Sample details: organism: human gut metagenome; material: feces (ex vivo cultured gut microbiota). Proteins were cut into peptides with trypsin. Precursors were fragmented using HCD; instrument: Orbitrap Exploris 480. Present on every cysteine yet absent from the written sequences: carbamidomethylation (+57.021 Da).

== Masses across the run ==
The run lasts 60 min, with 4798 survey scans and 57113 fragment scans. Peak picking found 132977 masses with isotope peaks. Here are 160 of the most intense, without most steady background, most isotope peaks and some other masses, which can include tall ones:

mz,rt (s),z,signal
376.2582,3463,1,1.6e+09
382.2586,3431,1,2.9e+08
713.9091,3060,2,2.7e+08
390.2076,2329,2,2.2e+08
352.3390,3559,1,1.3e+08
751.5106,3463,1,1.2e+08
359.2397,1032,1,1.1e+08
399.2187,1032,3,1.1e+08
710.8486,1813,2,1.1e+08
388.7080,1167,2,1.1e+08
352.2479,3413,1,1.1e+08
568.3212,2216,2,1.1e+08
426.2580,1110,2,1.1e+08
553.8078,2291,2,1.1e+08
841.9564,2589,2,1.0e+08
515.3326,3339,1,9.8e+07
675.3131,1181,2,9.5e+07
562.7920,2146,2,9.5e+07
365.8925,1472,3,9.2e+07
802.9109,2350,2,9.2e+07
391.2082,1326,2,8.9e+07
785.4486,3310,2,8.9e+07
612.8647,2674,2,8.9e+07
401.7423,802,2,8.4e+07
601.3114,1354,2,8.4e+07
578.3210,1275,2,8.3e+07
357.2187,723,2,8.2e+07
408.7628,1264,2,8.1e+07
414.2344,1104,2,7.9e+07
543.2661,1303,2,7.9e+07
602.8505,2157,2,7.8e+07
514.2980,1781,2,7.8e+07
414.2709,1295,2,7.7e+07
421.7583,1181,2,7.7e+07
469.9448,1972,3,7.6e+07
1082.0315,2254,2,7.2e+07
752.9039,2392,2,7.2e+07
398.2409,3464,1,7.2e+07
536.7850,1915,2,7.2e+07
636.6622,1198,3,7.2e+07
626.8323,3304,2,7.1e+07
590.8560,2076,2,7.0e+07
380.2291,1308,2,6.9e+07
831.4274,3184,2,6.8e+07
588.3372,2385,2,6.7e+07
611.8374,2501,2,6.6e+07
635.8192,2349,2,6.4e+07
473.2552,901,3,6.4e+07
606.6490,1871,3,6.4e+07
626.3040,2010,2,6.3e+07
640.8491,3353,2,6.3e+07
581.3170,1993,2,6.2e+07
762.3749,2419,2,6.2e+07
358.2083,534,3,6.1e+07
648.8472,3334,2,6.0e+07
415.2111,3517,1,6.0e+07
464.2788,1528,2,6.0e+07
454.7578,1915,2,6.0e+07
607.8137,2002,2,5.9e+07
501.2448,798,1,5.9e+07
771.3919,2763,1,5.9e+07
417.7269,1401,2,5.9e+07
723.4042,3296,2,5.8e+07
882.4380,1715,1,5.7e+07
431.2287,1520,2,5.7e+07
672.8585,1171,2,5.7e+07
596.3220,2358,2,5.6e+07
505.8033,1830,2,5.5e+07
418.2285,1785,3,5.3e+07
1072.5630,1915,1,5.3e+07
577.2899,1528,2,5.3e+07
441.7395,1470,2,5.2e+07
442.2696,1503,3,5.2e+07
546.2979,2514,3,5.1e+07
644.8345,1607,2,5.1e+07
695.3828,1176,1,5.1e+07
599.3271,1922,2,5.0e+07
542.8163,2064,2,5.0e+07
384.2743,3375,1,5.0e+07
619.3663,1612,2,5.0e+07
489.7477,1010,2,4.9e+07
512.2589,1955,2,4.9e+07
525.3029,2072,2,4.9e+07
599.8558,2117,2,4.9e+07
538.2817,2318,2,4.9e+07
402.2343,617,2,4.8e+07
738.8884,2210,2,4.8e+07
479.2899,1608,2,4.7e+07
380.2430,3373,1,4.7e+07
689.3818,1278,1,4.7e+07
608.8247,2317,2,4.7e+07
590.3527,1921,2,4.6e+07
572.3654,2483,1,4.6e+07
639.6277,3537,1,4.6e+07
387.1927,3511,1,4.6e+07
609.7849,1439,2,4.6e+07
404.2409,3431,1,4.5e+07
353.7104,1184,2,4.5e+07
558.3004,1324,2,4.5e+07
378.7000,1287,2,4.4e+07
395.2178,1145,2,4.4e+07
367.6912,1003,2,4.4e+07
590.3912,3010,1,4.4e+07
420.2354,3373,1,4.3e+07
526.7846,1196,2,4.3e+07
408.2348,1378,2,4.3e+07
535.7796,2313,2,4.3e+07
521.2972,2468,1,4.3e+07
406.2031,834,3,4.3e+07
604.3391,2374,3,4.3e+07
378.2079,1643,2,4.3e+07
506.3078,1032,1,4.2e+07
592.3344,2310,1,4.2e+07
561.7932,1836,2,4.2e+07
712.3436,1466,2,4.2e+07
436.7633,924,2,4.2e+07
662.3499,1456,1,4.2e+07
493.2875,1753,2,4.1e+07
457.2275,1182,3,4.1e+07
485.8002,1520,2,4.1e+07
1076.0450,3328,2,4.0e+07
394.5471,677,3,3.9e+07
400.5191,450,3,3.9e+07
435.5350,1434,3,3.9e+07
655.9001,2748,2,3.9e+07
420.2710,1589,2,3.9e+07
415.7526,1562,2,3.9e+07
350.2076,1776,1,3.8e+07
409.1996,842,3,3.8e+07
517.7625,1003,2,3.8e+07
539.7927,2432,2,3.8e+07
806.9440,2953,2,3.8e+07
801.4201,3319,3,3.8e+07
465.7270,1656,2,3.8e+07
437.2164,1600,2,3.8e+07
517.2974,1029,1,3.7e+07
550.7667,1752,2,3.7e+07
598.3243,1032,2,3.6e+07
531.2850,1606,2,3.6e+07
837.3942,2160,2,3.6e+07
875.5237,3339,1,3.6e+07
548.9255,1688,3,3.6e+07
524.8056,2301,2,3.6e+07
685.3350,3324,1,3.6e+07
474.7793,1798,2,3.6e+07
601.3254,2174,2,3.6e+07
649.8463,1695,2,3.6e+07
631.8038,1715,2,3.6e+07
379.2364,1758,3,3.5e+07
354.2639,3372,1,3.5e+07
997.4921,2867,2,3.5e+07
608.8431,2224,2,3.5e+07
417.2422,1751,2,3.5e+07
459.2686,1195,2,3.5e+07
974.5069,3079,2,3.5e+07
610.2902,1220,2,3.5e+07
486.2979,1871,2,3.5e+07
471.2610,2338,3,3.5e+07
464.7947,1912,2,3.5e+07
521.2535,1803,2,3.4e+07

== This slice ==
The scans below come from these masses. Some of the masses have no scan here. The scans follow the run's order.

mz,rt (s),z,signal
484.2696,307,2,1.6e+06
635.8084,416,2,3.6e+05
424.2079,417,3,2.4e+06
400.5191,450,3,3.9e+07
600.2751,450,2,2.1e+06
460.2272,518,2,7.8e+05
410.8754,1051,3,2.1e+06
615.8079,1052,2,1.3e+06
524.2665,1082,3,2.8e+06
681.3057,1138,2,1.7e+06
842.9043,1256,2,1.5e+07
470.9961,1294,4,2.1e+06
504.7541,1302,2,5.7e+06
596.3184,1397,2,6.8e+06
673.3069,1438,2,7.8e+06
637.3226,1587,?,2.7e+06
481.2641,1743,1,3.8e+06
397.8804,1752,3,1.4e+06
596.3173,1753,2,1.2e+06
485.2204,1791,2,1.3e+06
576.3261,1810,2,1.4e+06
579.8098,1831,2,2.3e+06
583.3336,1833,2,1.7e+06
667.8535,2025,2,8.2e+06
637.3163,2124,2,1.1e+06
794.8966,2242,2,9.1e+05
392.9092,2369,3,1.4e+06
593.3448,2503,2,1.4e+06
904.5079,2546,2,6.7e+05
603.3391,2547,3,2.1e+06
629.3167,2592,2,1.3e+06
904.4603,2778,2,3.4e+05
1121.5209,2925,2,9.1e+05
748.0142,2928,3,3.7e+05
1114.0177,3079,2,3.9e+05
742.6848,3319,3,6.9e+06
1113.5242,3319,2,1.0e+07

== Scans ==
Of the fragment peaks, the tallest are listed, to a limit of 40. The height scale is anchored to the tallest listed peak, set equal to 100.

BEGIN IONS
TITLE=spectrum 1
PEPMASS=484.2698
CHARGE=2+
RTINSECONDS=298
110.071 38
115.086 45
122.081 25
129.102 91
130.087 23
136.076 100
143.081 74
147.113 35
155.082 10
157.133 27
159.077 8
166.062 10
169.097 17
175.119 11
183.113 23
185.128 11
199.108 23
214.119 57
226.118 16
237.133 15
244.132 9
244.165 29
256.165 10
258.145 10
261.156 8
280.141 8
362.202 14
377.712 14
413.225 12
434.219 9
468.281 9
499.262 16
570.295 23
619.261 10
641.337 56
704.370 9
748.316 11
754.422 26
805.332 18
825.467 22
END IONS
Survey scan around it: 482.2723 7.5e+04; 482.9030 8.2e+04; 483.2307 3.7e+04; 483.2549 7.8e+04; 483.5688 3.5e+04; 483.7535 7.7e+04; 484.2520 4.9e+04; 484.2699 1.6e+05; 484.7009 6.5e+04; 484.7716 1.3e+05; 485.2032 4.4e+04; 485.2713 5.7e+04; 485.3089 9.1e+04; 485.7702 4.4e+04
Annotated peaks: 129.102 is y1-H2O, 143.081 is b2, 214.119 is b3, 641.337 is y6, 115.086 is a2, 110.071 is H immonium, 147.113 is y1, 157.133 is int. AL-CO, 754.422 is y7, 130.087 is y1-NH3, 570.295 is y5, 825.467 is y8, 499.262 is y4, 377.712 is y7++, 362.202 is y3, 413.225 is y8++, 185.128 is int. AL, 258.145 is y2-NH3, 256.165 is int. AAL, 280.141 is int. AAH
Proposed sequence: AAALAAHSQK, probability 99%

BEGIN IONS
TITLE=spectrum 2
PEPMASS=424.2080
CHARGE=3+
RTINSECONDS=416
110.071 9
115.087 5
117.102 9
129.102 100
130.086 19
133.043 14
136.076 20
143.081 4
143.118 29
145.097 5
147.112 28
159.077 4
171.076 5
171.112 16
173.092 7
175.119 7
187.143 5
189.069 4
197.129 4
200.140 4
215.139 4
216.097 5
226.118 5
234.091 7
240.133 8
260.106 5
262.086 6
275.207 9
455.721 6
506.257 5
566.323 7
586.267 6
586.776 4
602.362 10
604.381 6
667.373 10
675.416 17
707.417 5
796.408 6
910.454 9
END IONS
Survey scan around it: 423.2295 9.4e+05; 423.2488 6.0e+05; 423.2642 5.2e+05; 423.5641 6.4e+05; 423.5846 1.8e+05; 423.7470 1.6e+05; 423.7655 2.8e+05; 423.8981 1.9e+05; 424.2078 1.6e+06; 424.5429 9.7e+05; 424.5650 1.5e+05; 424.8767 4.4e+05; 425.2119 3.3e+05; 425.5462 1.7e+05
Annotated peaks: 129.102 is y1-H2O, 147.112 is y1, 136.076 is Y immonium, 130.086 is y1-NH3, 133.043 is C(cam) immonium, 667.373 is y5, 275.207 is y2, 910.454 is y7, 566.323 is y4, 796.408 is y6, 586.267 is y9++, 260.106 is b2, 506.257 is y8++
Proposed sequence: VCTNETYQKK, probability 99%

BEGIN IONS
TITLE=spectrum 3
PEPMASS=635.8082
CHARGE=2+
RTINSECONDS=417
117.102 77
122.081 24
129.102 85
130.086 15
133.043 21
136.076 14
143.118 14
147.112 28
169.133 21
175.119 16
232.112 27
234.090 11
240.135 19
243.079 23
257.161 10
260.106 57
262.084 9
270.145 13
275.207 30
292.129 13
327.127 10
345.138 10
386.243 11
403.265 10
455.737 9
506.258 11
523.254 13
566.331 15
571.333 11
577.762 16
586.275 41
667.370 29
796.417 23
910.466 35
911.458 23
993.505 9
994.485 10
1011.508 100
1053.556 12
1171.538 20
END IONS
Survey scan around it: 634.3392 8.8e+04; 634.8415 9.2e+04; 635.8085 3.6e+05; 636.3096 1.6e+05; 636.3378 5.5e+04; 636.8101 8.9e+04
The same neutral mass as scan 2, at another charge and at about the same time. Recurring here: that scan's y1, y2, y4, y5, y6, y7, y8++ and y9++.
Annotated peaks: 1011.508 is y8, 129.102 is y1-H2O, 260.106 is b2, 586.275 is y9++, 910.466 is y7, 275.207 is y2, 667.370 is y5, 147.112 is y1, 232.112 is a2, 796.417 is y6, 133.043 is C(cam) immonium, 1171.538 is y9, 577.762 is y9-NH3++, 130.086 is y1-NH3, 566.331 is y4, 136.076 is Y immonium, 292.129 is int. YQ, 386.243 is y3-NH3, 506.258 is y8++, 234.090 is int. CT-CO, 327.127 is int. TNE-H2O, 257.161 is int. QK, 403.265 is y3, 994.485 is y8-NH3, 345.138 is int. TNE, 262.084 is int. CT, 455.737 is y7++, 993.505 is y8-H2O
Proposed sequence: VCTNETYQKK, probability 99%

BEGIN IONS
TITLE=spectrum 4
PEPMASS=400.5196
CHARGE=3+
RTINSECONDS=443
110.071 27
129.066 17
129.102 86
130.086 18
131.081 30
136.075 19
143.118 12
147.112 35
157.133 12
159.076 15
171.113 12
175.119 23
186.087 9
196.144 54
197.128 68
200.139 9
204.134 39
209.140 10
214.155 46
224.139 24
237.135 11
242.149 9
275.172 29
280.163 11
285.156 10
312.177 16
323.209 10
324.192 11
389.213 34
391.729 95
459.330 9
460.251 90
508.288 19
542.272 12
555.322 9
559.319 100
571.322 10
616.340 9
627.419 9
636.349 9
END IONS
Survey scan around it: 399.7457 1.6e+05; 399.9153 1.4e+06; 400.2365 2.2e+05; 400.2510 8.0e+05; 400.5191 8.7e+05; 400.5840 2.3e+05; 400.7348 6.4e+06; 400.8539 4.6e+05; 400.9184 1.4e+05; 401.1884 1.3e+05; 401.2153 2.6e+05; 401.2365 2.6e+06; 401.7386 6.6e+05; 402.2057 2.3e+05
Annotated peaks: 110.071 is H immonium, 175.119 is y1, 136.075 is Y immonium, 312.177 is y2, 542.272 is y4, 237.135 is b2, 209.140 is a2
Proposed sequence: HVEYETEHR, probability 40%; none of these, probability 60%

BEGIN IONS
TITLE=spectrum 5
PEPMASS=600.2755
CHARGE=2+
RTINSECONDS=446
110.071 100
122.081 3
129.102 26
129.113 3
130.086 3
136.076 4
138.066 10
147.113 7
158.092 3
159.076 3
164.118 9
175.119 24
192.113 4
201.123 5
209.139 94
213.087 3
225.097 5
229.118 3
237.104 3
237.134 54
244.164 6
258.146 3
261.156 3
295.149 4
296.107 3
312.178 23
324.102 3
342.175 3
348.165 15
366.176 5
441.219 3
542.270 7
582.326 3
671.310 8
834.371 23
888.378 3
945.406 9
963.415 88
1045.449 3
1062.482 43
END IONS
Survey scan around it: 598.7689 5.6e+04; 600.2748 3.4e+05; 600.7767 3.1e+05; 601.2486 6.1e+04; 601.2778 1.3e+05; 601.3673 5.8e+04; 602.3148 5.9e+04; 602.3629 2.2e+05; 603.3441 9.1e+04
Annotated peaks: 110.071 is H immonium, 209.139 is a2, 963.415 is y7, 237.134 is b2, 1062.482 is y8, 175.119 is y1, 834.371 is y6, 312.178 is y2, 348.165 is b3-H2O, 945.406 is y7-H2O, 671.310 is y5, 542.270 is y4, 366.176 is b3, 201.123 is int. VE-CO, 295.149 is y2-NH3, 136.076 is Y immonium, 441.219 is y3, 888.378 is b7, 229.118 is int. VE, 158.092 is y1-NH3, 1045.449 is y8-NH3, 129.113 is R immonium
Proposed sequence: HVEYETEHR, probability 99%

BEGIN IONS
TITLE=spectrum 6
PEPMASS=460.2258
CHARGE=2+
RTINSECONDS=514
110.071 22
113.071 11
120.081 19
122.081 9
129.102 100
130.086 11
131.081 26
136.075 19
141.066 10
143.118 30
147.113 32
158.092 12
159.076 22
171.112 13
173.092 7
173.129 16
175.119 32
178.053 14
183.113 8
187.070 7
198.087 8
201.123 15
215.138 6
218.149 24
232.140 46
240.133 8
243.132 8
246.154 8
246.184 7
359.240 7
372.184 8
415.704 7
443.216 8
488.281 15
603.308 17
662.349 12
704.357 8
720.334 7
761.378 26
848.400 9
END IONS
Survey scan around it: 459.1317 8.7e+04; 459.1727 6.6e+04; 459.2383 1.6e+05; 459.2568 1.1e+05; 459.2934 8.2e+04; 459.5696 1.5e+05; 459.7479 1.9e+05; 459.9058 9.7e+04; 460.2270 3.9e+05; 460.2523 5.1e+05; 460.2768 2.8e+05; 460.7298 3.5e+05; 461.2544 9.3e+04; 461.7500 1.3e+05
Annotated peaks: 175.119 is y1, 761.378 is y7, 131.081 is a2, 159.076 is b2, 603.308 is y5, 488.281 is y4, 158.092 is y1-NH3, 141.066 is b2-H2O, 372.184 is y7-H2O++, 704.357 is y6, 198.087 is b3-H2O, 359.240 is y3, 415.704 is y8-H2O++
Proposed sequence: ASGTDEAIR, probability 99%

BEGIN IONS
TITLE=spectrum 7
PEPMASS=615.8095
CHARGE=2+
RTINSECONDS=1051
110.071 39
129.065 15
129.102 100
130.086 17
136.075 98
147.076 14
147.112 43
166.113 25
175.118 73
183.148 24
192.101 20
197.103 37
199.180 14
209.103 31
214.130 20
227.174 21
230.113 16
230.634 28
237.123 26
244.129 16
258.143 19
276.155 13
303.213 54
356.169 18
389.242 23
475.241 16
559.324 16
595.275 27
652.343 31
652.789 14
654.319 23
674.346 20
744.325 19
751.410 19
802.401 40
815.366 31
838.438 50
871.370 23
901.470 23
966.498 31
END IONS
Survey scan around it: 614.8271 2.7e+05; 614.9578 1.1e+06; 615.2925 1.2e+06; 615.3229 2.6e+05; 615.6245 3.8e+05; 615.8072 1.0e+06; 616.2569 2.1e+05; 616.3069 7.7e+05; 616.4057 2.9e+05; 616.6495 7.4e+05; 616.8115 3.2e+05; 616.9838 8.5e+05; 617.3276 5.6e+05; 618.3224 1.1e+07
Annotated peaks: 175.118 is y1, 802.401 is y7, 901.470 is y8, 674.346 is y6, 559.324 is y5
Proposed sequence: GNGTVQDAVVDR, probability 85%; none of these, probability 15%

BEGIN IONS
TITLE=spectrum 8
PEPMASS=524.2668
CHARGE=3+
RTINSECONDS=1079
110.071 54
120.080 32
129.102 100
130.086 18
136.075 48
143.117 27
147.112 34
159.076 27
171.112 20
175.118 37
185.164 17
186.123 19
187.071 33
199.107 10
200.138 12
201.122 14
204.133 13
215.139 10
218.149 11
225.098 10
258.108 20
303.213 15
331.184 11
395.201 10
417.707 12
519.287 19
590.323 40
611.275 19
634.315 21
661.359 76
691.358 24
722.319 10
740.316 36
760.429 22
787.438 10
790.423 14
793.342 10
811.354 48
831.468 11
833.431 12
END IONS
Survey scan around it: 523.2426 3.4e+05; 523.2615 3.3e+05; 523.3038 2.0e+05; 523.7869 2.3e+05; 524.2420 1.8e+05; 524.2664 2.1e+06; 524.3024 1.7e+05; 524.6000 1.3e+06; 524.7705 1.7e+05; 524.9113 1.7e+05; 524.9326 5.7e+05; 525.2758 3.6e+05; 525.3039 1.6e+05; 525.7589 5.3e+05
Annotated peaks: 661.359 is y6, 110.071 is H immonium, 811.354 is b8, 590.323 is y5, 175.118 is y1, 740.316 is b7, 143.117 is int. GL-CO, 159.076 is int. AS, 760.429 is y7, 171.112 is int. GL, 611.275 is b6, 519.287 is y4, 303.213 is y2, 201.122 is int. LS, 831.468 is y8, 331.184 is y6++, 793.342 is b8-H2O, 395.201 is b4, 225.098 is b2
Proposed sequence: HSGLSEEAVAASEKR, probability 99%

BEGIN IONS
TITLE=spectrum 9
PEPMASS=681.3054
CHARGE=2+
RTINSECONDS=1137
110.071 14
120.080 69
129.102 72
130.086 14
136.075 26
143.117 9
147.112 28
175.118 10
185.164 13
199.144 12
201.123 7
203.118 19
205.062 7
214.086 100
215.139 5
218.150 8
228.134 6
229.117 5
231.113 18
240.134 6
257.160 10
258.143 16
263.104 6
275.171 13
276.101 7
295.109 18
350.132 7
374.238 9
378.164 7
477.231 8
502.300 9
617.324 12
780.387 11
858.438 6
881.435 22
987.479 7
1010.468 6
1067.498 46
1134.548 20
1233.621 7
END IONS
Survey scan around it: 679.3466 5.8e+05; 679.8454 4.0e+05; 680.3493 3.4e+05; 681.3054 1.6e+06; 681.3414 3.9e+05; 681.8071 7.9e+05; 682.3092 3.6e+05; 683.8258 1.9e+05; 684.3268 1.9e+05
Annotated peaks: 129.102 is y1-H2O, 120.080 is F immonium, 1067.498 is y9, 147.112 is y1, 136.075 is Y immonium, 881.435 is y7, 295.109 is b2, 231.113 is b2-CH4SO, 258.143 is y2-NH3, 130.086 is y1-NH3, 275.171 is y2, 617.324 is y5, 780.387 is y6, 257.160 is y2-H2O, 502.300 is y4, 374.238 is y3, 205.062 is int. M[Oxidation]G, 228.134 is int. QV, 1010.468 is y8
Proposed sequence: FM[Oxidation]GETYDQVQK, probability 99%

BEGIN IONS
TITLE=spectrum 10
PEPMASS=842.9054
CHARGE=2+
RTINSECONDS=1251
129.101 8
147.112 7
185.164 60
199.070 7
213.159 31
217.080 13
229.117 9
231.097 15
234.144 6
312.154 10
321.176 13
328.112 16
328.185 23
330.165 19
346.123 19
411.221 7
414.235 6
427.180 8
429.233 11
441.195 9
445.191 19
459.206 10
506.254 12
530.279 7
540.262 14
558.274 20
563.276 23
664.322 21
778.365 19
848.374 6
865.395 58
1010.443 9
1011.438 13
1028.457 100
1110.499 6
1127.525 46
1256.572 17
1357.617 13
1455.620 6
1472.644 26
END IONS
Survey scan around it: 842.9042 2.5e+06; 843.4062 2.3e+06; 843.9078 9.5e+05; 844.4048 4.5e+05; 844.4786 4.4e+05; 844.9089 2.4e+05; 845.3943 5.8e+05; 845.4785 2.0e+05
Annotated peaks: 1028.457 is y10, 185.164 is a2, 865.395 is y9, 1127.525 is y11, 213.159 is b2, 1472.644 is y14, 328.185 is b3, 563.276 is y6, 664.322 is y7, 558.274 is b5, 330.165 is int. LDT, 778.365 is y8, 445.191 is int. DTEV, 346.123 is int. DTE, 1256.572 is y12, 328.112 is int. DTE-H2O, 231.097 is int. TE, 540.262 is b5-H2O, 217.080 is int. DT, 1011.438 is y10-NH3, 1357.617 is y13, 321.176 is y3, 506.254 is y5, 429.233 is b4, 459.206 is int. LDTE, 312.154 is int. LDT-H2O, 229.117 is int. LD, 1010.443 is y10-H2O, 129.101 is y1-H2O, 411.221 is b4-H2O, 530.279 is a5, 147.112 is y1, 199.070 is int. DT-H2O, 234.144 is y2, 848.374 is y9-NH3, 1455.620 is y14-NH3, 1110.499 is y11-NH3
Proposed sequence: VLDTEVYSNTGGQSSK, probability 99%

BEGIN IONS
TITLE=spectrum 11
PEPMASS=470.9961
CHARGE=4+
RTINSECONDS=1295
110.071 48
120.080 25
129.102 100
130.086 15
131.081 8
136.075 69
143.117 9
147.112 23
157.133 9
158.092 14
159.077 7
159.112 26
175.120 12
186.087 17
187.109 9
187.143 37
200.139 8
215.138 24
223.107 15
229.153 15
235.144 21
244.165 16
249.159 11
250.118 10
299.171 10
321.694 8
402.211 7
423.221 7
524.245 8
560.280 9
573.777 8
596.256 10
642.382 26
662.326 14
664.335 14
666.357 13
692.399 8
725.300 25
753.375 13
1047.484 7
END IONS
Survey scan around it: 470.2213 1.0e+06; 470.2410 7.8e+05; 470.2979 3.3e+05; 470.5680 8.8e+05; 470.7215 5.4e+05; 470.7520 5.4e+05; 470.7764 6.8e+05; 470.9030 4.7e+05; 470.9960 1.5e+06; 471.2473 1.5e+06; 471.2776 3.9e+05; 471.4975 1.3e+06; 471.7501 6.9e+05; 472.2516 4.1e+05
Annotated peaks: 129.102 is y1-H2O, 110.071 is H immonium, 120.080 is F immonium, 147.112 is y1, 130.086 is y1-NH3, 299.171 is b6-H2O++, 560.280 is y4, 423.221 is y3
Proposed sequence: TKGTNIHVGAENVHFEK, probability 60%; none of these, probability 40%

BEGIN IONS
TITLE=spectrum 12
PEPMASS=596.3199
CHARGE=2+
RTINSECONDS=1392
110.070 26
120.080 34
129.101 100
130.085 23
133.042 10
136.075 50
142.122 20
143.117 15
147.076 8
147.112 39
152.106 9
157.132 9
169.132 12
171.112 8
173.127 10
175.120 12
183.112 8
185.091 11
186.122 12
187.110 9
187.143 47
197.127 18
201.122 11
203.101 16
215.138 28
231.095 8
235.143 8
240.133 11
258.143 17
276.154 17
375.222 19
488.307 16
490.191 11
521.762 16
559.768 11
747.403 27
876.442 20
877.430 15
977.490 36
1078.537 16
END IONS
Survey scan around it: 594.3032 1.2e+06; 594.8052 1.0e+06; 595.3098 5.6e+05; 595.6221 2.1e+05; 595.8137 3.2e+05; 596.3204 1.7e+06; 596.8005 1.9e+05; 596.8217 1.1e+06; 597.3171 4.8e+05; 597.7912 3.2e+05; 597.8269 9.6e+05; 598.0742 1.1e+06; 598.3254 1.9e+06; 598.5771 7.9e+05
Annotated peaks: 129.101 is y1-H2O, 187.143 is a2, 147.112 is y1, 977.490 is y8, 215.138 is b2, 747.403 is y6, 130.085 is y1-NH3, 876.442 is y7, 375.222 is y3, 197.127 is b2-H2O, 258.143 is y2-H2O, 276.154 is y2, 488.307 is y4, 1078.537 is y9, 203.101 is int. TT, 185.091 is int. TT-H2O, 490.191 is int. TECV, 133.042 is C(cam) immonium, 231.095 is int. TE
Proposed sequence: LTTECVIVEK, probability 99%

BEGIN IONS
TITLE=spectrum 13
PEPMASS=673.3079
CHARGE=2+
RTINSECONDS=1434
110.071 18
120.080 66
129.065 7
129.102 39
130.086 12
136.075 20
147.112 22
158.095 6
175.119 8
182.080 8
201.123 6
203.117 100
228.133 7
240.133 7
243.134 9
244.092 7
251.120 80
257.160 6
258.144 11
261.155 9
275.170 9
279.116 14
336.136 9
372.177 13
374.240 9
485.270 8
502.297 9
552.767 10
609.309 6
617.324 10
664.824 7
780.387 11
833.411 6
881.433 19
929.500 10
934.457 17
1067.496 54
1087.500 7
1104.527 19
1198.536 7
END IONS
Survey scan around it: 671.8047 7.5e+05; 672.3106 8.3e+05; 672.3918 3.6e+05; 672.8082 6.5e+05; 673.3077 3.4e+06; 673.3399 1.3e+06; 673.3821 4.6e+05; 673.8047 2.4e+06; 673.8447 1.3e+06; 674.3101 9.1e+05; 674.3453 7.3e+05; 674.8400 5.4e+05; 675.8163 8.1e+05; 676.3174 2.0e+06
Relative to scan 9, the neutral mass is about 15.99 Da lighter. Recurring here: scan 9's y1, y2, y3, y4, y5, y6, y7 and y9. Moved by the same mass: that scan's b2 to 279.116.
Annotated peaks: 251.120 is a2, 120.080 is F immonium, 1067.496 is y9, 129.102 is y1-H2O, 147.112 is y1, 136.075 is Y immonium, 881.433 is y7, 279.116 is b2, 130.086 is y1-NH3, 258.144 is y2-NH3, 780.387 is y6, 617.324 is y5, 374.240 is y3, 336.136 is b3, 275.170 is y2, 502.297 is y4, 485.270 is y4-NH3, 228.133 is int. QV, 1198.536 is y10, 244.092 is int. DQ, 257.160 is y2-H2O
Proposed sequence: FMGETYDQVQK, probability 99%

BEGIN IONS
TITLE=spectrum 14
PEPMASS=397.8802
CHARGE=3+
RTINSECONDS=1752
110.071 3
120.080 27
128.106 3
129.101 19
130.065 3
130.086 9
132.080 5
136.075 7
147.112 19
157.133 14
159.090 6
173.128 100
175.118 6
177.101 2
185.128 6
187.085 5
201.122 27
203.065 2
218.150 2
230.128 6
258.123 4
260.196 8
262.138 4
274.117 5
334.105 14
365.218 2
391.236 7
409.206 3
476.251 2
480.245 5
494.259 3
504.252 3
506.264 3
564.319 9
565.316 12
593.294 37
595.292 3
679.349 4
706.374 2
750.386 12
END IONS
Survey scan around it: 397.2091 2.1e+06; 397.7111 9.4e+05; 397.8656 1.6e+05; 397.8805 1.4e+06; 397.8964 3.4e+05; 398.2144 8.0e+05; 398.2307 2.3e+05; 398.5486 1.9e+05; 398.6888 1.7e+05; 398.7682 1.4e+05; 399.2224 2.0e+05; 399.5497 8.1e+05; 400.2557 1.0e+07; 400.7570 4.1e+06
Annotated peaks: 120.080 is F immonium, 157.133 is a2, 750.386 is y6, 564.319 is y4, 185.128 is b2, 159.090 is W immonium, 175.118 is y1, 679.349 is y5, 504.252 is y8++
Proposed sequence: ALAWADKNFR, probability 99%

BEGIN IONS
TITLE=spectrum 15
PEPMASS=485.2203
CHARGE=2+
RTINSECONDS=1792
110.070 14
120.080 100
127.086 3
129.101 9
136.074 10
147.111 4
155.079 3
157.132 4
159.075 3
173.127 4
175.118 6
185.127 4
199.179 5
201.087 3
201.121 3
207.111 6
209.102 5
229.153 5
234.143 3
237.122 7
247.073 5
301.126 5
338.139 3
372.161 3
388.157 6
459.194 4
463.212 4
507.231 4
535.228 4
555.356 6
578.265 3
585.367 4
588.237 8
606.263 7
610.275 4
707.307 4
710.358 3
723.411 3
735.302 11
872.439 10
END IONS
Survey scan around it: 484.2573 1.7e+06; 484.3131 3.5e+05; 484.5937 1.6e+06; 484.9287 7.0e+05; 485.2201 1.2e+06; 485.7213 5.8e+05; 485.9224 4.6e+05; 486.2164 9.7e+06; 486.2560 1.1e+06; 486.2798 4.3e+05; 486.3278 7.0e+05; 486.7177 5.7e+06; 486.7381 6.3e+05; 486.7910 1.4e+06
Annotated peaks: 120.080 is F immonium, 129.101 is y1-H2O, 247.073 is b2, 463.212 is y5, 610.275 is y6, 147.111 is y1, 234.143 is y2
Proposed sequence: MDLFGGDSK, probability 80%; none of these, probability 20%

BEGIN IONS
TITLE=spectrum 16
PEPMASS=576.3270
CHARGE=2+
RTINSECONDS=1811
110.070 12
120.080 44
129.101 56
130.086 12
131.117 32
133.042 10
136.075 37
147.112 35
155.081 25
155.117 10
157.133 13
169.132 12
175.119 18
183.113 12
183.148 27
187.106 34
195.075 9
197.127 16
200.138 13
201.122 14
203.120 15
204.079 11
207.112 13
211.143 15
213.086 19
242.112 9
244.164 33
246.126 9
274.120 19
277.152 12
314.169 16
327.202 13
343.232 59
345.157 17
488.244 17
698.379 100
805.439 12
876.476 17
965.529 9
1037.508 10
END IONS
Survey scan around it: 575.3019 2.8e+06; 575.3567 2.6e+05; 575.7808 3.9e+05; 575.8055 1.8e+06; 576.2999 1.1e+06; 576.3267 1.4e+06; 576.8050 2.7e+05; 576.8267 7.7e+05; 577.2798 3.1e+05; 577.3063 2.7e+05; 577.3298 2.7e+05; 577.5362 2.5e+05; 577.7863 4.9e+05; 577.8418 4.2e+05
Annotated peaks: 698.379 is y6, 187.106 is b2, 175.119 is y1, 488.244 is y4, 965.529 is y9, 242.112 is int. SGP
Proposed sequence: VSGPIPLPTDR, probability 90%

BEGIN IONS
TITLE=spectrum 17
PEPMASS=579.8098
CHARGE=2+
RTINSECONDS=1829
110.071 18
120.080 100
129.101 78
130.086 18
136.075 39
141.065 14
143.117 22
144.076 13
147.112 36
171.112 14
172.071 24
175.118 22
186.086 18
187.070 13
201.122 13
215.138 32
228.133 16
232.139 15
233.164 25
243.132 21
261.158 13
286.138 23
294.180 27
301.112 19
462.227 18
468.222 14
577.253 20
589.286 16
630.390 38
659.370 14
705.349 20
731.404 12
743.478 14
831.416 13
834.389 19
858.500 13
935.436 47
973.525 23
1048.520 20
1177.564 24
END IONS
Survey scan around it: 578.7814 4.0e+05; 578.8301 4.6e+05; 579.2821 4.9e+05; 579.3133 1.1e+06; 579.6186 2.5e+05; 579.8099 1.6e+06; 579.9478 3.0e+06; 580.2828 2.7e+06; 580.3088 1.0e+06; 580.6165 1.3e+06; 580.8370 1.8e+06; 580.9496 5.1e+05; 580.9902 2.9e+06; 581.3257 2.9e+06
Annotated peaks: 630.390 is y5, 973.525 is y8, 175.118 is y1, 301.112 is b3, 186.086 is b2, 743.478 is y6, 858.500 is y7
Proposed sequence: ANDDITLQLR, probability 99%
Another precursor seems to contribute: NGEFIEITEKDTEGR, 3+, precursor 579.95. Ions: 172.071 is b2, 232.139 is y2, 462.227 is y4, 577.253 is y5, 705.349 is y6, 834.389 is y7, 935.436 is y8, 1048.520 is y9, 1177.564 is y10

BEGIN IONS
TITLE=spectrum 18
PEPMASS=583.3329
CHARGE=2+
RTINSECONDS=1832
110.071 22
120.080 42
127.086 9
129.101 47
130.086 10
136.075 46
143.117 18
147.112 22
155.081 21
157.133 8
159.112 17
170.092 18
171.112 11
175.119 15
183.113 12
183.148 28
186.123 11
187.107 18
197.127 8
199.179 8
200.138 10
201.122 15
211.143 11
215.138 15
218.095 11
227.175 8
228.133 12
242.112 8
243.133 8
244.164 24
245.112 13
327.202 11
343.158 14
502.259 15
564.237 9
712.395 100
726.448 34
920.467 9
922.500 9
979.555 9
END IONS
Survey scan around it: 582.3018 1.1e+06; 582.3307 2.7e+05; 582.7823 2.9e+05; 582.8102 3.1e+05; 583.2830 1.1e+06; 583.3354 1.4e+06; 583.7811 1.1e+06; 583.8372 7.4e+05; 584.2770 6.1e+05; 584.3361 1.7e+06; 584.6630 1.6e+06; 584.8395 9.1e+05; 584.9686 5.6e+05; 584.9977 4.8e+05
Annotated peaks: none
Proposed sequence: unidentified

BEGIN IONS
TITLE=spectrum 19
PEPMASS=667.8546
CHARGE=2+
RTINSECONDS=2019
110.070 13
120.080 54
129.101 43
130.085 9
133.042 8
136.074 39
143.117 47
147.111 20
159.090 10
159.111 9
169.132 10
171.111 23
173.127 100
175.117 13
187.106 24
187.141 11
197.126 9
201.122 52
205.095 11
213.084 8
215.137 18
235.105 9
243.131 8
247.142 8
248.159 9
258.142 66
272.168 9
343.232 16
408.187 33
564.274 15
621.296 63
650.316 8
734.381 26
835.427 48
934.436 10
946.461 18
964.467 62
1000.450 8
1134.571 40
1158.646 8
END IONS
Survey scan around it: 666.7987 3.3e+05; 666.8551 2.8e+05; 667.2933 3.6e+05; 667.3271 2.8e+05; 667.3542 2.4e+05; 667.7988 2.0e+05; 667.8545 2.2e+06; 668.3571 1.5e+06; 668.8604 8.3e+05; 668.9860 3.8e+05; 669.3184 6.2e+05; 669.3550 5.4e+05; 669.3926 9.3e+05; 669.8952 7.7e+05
Annotated peaks: 173.127 is a2, 258.142 is b3, 621.296 is y6, 964.467 is y9, 201.122 is b2, 835.427 is y8, 143.117 is int. LG-CO, 129.101 is y1-H2O, 1134.571 is y11, 408.187 is y3, 734.381 is y7, 171.111 is int. LG, 147.111 is y1, 215.137 is int. TL, 946.461 is y9-H2O, 564.274 is y5, 187.141 is int. TL-CO, 248.159 is y2, 197.126 is int. TL-H2O, 130.085 is y1-NH3, 243.131 is int. IE, 133.042 is C(cam) immonium
Proposed sequence: SLGIETLGGVCTK, probability 99%

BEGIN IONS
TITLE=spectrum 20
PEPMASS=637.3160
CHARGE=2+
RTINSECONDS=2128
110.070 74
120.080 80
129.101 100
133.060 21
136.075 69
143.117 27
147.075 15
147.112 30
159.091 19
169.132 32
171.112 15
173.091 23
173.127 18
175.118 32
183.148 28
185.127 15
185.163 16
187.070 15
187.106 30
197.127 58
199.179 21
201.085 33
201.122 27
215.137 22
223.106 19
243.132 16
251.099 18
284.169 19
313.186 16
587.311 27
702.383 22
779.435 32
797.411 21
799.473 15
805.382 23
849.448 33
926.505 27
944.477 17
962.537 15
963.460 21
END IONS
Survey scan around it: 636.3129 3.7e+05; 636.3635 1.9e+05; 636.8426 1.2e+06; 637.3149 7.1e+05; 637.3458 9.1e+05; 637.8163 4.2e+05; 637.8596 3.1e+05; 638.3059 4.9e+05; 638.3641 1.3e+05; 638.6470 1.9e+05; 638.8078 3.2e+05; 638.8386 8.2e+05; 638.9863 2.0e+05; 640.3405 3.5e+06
Annotated peaks: 120.080 is F immonium, 136.075 is Y immonium, 201.085 is b2, 175.118 is y1, 779.435 is y7, 926.505 is y8, 173.091 is a2
Proposed sequence: AEM[Oxidation]FGYVTALR, probability 60%; none of these, probability 40%

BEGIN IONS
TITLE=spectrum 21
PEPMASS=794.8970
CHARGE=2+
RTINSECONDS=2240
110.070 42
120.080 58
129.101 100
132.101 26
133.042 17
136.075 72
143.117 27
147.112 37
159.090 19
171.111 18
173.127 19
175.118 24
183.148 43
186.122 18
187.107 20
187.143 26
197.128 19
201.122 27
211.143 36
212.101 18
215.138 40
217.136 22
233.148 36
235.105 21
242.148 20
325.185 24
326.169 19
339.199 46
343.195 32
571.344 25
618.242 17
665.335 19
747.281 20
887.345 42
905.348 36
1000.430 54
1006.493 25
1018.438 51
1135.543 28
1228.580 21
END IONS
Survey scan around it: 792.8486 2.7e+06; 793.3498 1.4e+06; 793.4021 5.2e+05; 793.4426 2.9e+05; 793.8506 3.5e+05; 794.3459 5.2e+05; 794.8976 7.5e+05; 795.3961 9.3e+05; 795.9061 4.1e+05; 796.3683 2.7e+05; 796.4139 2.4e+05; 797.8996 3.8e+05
Annotated peaks: 136.075 is Y immonium, 1000.430 is b9-H2O, 1018.438 is b9, 339.199 is int. PLQ, 183.148 is int. IP-CO, 887.345 is b8-H2O, 110.070 is H immonium, 215.138 is y2-H2O, 905.348 is b8, 233.148 is y2, 211.143 is int. IP, 343.195 is y3-H2O, 132.101 is y1, 571.344 is y5, 1228.580 is b11, 242.148 is int. LQ, 747.281 is b6, 618.242 is b5
Proposed sequence: TESYHEGTIPLQTL, probability 99%

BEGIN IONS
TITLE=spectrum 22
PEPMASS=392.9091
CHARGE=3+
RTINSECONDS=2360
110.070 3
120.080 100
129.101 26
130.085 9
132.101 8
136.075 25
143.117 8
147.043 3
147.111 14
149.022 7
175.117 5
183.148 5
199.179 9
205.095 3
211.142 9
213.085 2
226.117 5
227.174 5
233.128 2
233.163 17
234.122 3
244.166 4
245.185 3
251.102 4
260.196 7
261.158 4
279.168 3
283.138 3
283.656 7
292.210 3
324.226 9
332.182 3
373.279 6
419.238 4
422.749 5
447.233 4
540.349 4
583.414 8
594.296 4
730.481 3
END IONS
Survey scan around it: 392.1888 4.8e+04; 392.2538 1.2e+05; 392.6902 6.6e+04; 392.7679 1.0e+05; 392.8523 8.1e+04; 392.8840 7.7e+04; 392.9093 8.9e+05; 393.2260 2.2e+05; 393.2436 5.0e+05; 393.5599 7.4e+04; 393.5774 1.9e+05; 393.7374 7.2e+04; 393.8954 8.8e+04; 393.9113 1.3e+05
Annotated peaks: 120.080 is F immonium, 129.101 is y1-H2O, 147.111 is y1, 211.142 is int. PL, 130.085 is y1-NH3, 199.179 is int. LL-CO, 324.226 is int. PLL, 583.414 is y5, 260.196 is y2, 373.279 is y3, 227.174 is int. LL, 183.148 is int. PL-CO, 419.238 is a4, 447.233 is b4, 594.296 is b5, 292.210 is y5++, 205.095 is b2, 730.481 is y6
Proposed sequence: FGNKFPLLIK, probability 99%

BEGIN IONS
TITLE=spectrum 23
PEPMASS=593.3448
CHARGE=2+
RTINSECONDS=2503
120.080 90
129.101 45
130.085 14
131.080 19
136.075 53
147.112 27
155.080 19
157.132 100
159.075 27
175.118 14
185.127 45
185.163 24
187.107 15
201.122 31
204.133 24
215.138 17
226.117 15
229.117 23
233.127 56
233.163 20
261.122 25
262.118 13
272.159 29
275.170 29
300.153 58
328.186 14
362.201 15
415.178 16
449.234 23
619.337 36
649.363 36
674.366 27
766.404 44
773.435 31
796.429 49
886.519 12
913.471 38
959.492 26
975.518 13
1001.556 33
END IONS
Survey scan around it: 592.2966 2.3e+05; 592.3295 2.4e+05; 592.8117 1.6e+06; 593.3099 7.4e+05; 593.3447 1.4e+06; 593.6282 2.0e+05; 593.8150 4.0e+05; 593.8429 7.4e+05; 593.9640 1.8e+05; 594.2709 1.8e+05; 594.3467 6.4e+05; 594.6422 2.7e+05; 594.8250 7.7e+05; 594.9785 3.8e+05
Annotated peaks: 157.132 is a2, 300.153 is b3, 185.127 is b2, 129.101 is y1-H2O, 773.435 is y7, 272.159 is a3, 674.366 is y6, 147.112 is y1, 415.178 is int. DVEA, 130.085 is y1-NH3, 328.186 is int. DLV, 886.519 is y8
Proposed sequence: ALDLVDVEAIK, probability 90%

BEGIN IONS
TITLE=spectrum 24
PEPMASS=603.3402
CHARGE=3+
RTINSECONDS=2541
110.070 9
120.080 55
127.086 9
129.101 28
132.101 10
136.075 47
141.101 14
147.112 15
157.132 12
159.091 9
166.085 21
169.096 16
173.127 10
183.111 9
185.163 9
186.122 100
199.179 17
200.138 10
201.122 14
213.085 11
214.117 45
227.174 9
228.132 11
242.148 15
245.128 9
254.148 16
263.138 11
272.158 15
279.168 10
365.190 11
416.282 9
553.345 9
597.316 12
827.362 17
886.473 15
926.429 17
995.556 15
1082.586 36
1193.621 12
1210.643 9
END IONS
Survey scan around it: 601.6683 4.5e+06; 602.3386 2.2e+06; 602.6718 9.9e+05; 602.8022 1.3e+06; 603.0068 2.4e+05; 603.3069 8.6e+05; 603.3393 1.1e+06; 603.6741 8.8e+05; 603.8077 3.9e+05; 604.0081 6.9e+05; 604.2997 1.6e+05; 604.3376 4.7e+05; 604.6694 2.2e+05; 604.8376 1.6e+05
Annotated peaks: 186.122 is a2, 214.117 is b2, 1082.586 is y11, 129.101 is y1-H2O, 254.148 is int. ISA-H2O, 147.112 is y1, 995.556 is y10, 272.158 is int. ISA, 597.316 is y12-NH3++, 1193.621 is y12-NH3, 1210.643 is y12, 553.345 is y5, 110.070 is H immonium, 416.282 is y4
Proposed sequence: NVISALQSGGNTLHGVLK, probability 55%; NVISALQSGGNTIHGVLK, probability 15%; NVLSALQSGGNTIHGVLK, probability 15%
These differ only by I and L, which have the same mass.

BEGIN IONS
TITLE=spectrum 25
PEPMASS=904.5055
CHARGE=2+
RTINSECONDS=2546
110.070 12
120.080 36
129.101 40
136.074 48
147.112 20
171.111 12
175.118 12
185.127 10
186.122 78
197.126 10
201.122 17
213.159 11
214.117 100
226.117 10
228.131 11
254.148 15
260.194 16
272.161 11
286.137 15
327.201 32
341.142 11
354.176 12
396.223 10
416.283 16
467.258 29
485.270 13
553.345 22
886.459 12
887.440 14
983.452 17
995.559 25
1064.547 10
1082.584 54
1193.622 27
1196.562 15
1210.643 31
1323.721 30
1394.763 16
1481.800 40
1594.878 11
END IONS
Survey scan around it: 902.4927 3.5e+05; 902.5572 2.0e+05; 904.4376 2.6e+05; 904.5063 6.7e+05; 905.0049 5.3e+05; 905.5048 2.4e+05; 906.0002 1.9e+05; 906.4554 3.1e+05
Annotated peaks: 214.117 is b2, 186.122 is a2, 1082.584 is y11, 129.101 is y1-H2O, 1481.800 is y15, 327.201 is b3, 1210.643 is y12, 1323.721 is y13, 467.258 is b5-H2O, 1193.622 is y12-NH3, 995.559 is y10, 553.345 is y5, 147.112 is y1, 201.122 is int. IS, 1394.763 is y14, 260.194 is y2, 416.283 is y4, 254.148 is int. ISA-H2O, 485.270 is b5, 110.070 is H immonium, 272.161 is int. ISA, 213.159 is int. VI, 1594.878 is y16, 185.127 is int. AL, 396.223 is b4-H2O
Proposed sequence: NVISALQSGGNTLHGVLK, probability 60%; NVISALQSGGNTIHGVLK, probability 20%; NVLSALQSGGNTIHGVLK, probability 20%
These differ only by I and L, which have the same mass.

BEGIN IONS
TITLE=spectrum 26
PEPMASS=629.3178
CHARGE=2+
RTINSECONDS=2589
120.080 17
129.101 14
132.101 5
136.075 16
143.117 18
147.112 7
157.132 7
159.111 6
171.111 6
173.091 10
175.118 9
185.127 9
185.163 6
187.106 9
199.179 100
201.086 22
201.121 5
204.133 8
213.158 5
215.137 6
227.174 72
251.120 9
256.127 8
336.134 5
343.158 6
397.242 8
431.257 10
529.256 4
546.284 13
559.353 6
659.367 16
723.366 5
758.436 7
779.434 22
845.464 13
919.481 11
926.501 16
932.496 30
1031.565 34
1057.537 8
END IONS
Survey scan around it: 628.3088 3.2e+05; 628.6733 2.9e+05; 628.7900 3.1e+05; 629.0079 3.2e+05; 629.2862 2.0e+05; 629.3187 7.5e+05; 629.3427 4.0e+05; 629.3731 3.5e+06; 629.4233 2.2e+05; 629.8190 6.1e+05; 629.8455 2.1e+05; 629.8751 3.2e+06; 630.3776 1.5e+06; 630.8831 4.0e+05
Annotated peaks: 201.086 is b2, 779.434 is y7, 120.080 is F immonium, 136.075 is Y immonium, 926.501 is y8, 173.091 is a2, 175.118 is y1, 1057.537 is y9, 559.353 is y5, 336.134 is int. MFG
Proposed sequence: AEMFGYVTALR, probability 99%

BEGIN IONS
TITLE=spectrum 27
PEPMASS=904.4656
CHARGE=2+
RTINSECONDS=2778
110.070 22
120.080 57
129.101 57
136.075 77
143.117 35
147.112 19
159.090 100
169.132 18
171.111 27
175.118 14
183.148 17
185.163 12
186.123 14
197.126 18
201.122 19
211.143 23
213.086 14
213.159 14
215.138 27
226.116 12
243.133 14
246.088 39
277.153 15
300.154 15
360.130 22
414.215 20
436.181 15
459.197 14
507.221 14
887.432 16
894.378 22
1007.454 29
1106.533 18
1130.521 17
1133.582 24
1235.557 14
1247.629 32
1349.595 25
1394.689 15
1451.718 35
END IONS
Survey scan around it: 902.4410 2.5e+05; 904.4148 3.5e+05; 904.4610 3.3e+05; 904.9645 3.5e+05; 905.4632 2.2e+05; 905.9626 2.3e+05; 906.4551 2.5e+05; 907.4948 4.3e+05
Annotated peaks: 159.090 is W immonium, 136.075 is Y immonium, 120.080 is F immonium, 1451.718 is y14, 143.117 is a2, 1247.629 is y12, 171.111 is b2, 1133.582 is y11, 414.215 is b4, 277.153 is int. YL, 1394.689 is y13, 226.116 is int. PGA
Proposed sequence: AVWGFNGTERPGAVYLA, probability 65%; none of these, probability 35%

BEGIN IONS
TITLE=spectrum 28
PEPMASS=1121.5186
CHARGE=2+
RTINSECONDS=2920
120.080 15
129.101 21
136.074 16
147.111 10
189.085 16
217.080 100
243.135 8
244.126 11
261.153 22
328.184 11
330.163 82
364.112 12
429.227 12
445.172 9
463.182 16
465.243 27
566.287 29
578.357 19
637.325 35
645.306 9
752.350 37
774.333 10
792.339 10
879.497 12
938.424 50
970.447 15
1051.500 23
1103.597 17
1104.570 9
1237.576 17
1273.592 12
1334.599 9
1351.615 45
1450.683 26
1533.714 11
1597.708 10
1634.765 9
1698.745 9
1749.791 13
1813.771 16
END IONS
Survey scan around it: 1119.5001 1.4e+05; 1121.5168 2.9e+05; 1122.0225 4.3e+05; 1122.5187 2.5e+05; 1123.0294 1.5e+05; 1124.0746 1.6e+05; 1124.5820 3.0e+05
Annotated peaks: 217.080 is b2, 330.163 is b3, 938.424 is y8, 1351.615 is y12, 752.350 is y7, 637.325 is y6, 566.287 is y5, 465.243 is y4, 1450.683 is y13, 1051.500 is y9, 261.153 is y2, 129.101 is y1-H2O, 1237.576 is y11, 189.085 is a2, 1813.771 is y16, 463.182 is int. VDTM[Oxidation], 120.080 is F immonium, 1749.791 is y16-CH4SO, 364.112 is int. DTM[Oxidation], 429.227 is b4, 328.184 is int. LVD, 1533.714 is y14-CH4SO, 244.126 is y2-NH3, 147.111 is y1, 792.339 is b7, 774.333 is b7-H2O, 1597.708 is y14, 1698.745 is y15, 1634.765 is y15-CH4SO, 645.306 is b6, 1334.599 is y12-NH3
Proposed sequence: SELVDTM[Oxidation]VNDALWDATGFNK, probability 99%

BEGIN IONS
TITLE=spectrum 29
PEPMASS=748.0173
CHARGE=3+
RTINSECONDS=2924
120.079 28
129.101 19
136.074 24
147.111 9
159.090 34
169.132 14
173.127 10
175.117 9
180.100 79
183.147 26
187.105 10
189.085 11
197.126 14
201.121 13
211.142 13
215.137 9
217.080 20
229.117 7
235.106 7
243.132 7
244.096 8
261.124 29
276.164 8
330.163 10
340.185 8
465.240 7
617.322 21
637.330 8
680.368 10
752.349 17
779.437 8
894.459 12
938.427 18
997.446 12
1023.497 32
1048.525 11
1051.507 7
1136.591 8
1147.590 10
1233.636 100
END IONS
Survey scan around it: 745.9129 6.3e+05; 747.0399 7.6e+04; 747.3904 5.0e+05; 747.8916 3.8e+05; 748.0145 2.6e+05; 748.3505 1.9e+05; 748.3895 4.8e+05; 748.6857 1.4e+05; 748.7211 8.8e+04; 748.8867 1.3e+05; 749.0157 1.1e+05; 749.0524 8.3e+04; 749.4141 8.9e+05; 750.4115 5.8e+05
The same neutral mass as scan 28, at another charge and at about the same time. Shared peaks include that scan's b2, b3, y1, y4, y6, y7, y8 and y9.
Annotated peaks: 159.090 is W immonium, 120.079 is F immonium, 217.080 is b2, 129.101 is y1-H2O, 938.427 is y8, 752.349 is y7, 189.085 is a2, 330.163 is b3, 147.111 is y1, 637.330 is y6, 1051.507 is y9, 465.240 is y4
Proposed sequence: SELVDTM[Oxidation]VNDALWDATGFNK, probability 90%

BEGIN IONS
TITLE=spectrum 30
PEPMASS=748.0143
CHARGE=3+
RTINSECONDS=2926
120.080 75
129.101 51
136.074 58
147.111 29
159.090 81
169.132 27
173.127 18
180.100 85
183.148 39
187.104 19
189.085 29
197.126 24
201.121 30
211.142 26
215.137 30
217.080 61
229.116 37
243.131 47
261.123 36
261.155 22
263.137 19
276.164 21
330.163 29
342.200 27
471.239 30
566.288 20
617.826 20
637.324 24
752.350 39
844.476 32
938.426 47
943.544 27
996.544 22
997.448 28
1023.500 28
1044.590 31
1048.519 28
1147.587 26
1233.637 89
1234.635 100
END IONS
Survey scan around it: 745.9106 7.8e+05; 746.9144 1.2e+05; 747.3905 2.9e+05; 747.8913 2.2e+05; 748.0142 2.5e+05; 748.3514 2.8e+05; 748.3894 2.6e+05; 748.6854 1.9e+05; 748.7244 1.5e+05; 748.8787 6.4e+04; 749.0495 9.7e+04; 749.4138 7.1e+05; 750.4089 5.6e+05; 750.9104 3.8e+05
Same neutral mass as scan 28, in a different charge state and at about the same time. Recurring here: that scan's b2, b3, y1, y2, y5, y6, y7 and y8.
Annotated peaks: 159.090 is W immonium, 120.080 is F immonium, 217.080 is b2, 129.101 is y1-H2O, 938.426 is y8, 752.350 is y7, 189.085 is a2, 147.111 is y1, 330.163 is b3, 342.200 is int. ELV, 637.324 is y6, 261.155 is y2, 566.288 is y5
Proposed sequence: SELVDTM[Oxidation]VNDALWDATGFNK, probability 90%

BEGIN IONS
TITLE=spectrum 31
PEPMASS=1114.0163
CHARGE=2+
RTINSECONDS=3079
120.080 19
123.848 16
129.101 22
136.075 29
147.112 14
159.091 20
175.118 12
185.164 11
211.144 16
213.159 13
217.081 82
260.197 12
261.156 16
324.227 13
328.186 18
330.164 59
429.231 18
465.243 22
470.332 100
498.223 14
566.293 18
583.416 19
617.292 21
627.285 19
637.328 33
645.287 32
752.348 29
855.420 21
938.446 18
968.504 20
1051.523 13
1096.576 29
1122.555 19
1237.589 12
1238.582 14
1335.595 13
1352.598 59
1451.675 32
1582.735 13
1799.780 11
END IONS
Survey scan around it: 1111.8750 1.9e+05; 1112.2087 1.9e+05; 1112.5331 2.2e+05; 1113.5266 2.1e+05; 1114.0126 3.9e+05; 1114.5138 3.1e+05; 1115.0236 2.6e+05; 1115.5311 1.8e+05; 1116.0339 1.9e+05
Relative to scan 30, the neutral mass is about 15.00 Da lighter. The peaks in common include scan 30's b2, b3, y1, y2, y5, y6, y7 and y8.
Annotated peaks: 217.081 is b2, 1352.598 is y12, 330.164 is b3, 637.328 is y6, 1451.675 is y13, 752.348 is y7, 465.243 is y4, 129.101 is y1-H2O, 159.091 is W immonium, 120.080 is F immonium, 1122.555 is y10, 328.186 is int. LVD, 566.293 is y5, 938.446 is y8, 429.231 is b4, 261.156 is y2, 147.112 is y1, 1238.582 is y11 isotope, 213.159 is int. LV, 1582.735 is y14, 1335.595 is y12-NH3, 1051.523 is y9, 1237.589 is y11, 185.164 is int. LV-CO
Proposed sequence: SELVDTMVN[Deamidated]DALWDATGFNK, probability 98%

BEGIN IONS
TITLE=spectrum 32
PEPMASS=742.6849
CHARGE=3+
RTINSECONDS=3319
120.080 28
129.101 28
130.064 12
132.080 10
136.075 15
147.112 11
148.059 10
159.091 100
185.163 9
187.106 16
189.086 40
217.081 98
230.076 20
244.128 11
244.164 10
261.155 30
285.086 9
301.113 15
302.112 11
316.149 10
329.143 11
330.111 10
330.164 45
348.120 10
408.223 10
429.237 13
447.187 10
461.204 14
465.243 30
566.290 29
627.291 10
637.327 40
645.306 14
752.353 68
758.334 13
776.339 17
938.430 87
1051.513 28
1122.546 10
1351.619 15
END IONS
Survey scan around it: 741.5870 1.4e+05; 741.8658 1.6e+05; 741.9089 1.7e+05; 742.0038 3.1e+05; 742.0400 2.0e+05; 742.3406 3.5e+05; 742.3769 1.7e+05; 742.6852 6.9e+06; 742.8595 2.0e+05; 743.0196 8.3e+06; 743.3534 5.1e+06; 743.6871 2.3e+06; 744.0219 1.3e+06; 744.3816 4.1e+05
Against scan 31, the neutral mass is about 0.99 Da lighter. Shared peaks include scan 31's y2, y4, y5, y6, y7, y8, y9 and y10. Shifted by that mass: scan 31's y12 to 1351.619.
Annotated peaks: 159.091 is W immonium, 217.081 is b2, 938.430 is y8, 752.353 is y7, 330.164 is b3, 637.327 is y6, 189.086 is a2, 261.155 is y2, 465.243 is y4, 566.290 is y5, 120.080 is F immonium, 129.101 is y1-H2O, 1051.513 is y9, 230.076 is int. ND, 776.339 is b7, 301.113 is int. NDA, 1351.619 is y12, 645.306 is b6, 461.204 is y8-NH3++, 758.334 is b7-H2O, 147.112 is y1, 302.112 is int. WD, 244.128 is y2-NH3, 329.143 is int. VND, 316.149 is int. VDT, 408.223 is y3, 627.291 is b6-H2O, 1122.546 is y10, 447.187 is int. VDTM, 330.111 is int. DTM-H2O, 348.120 is int. DTM
Proposed sequence: SELVDTMVNDALWDATGFNK, probability 99%

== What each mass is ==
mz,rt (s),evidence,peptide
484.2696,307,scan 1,AAALAAHSQK
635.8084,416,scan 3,VCTNETYQKK
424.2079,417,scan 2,VCTNETYQKK
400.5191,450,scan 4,HVEYETEHR (only a guess)
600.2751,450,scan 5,HVEYETEHR
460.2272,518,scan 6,ASGTDEAIR
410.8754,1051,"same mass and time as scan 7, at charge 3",GNGTVQDAVVDR
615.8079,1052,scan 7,GNGTVQDAVVDR
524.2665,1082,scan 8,HSGLSEEAVAASEKR
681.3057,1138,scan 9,FM[Oxidation]GETYDQVQK
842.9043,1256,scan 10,VLDTEVYSNTGGQSSK
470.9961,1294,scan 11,TKGTNIHVGAENVHFEK (uncertain)
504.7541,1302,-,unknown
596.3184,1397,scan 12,LTTECVIVEK
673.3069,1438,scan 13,FMGETYDQVQK
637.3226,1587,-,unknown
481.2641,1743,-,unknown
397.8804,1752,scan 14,ALAWADKNFR
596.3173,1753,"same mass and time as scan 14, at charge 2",ALAWADKNFR
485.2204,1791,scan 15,MDLFGGDSK (uncertain)
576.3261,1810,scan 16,VSGPIPLPTDR
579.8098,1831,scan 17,ANDDITLQLR
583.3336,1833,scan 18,unknown
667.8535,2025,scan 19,SLGIETLGGVCTK
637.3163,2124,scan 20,AEM[Oxidation]FGYVTALR (uncertain)
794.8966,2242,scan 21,TESYHEGTIPLQTL
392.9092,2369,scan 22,FGNKFPLLIK
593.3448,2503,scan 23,ALDLVDVEAIK
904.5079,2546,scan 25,NVISALQSGGNTLHGVLK (I or L uncertain)
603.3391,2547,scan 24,NVISALQSGGNTLHGVLK (I or L uncertain)
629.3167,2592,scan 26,AEMFGYVTALR
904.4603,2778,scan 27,AVWGFNGTERPGAVYLA (uncertain)
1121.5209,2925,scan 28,SELVDTM[Oxidation]VNDALWDATGFNK
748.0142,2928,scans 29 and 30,SELVDTM[Oxidation]VNDALWDATGFNK
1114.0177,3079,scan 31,SELVDTMVN[Deamidated]DALWDATGFNK
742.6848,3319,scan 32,SELVDTMVNDALWDATGFNK
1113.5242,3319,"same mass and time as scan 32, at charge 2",SELVDTMVNDALWDATGFNK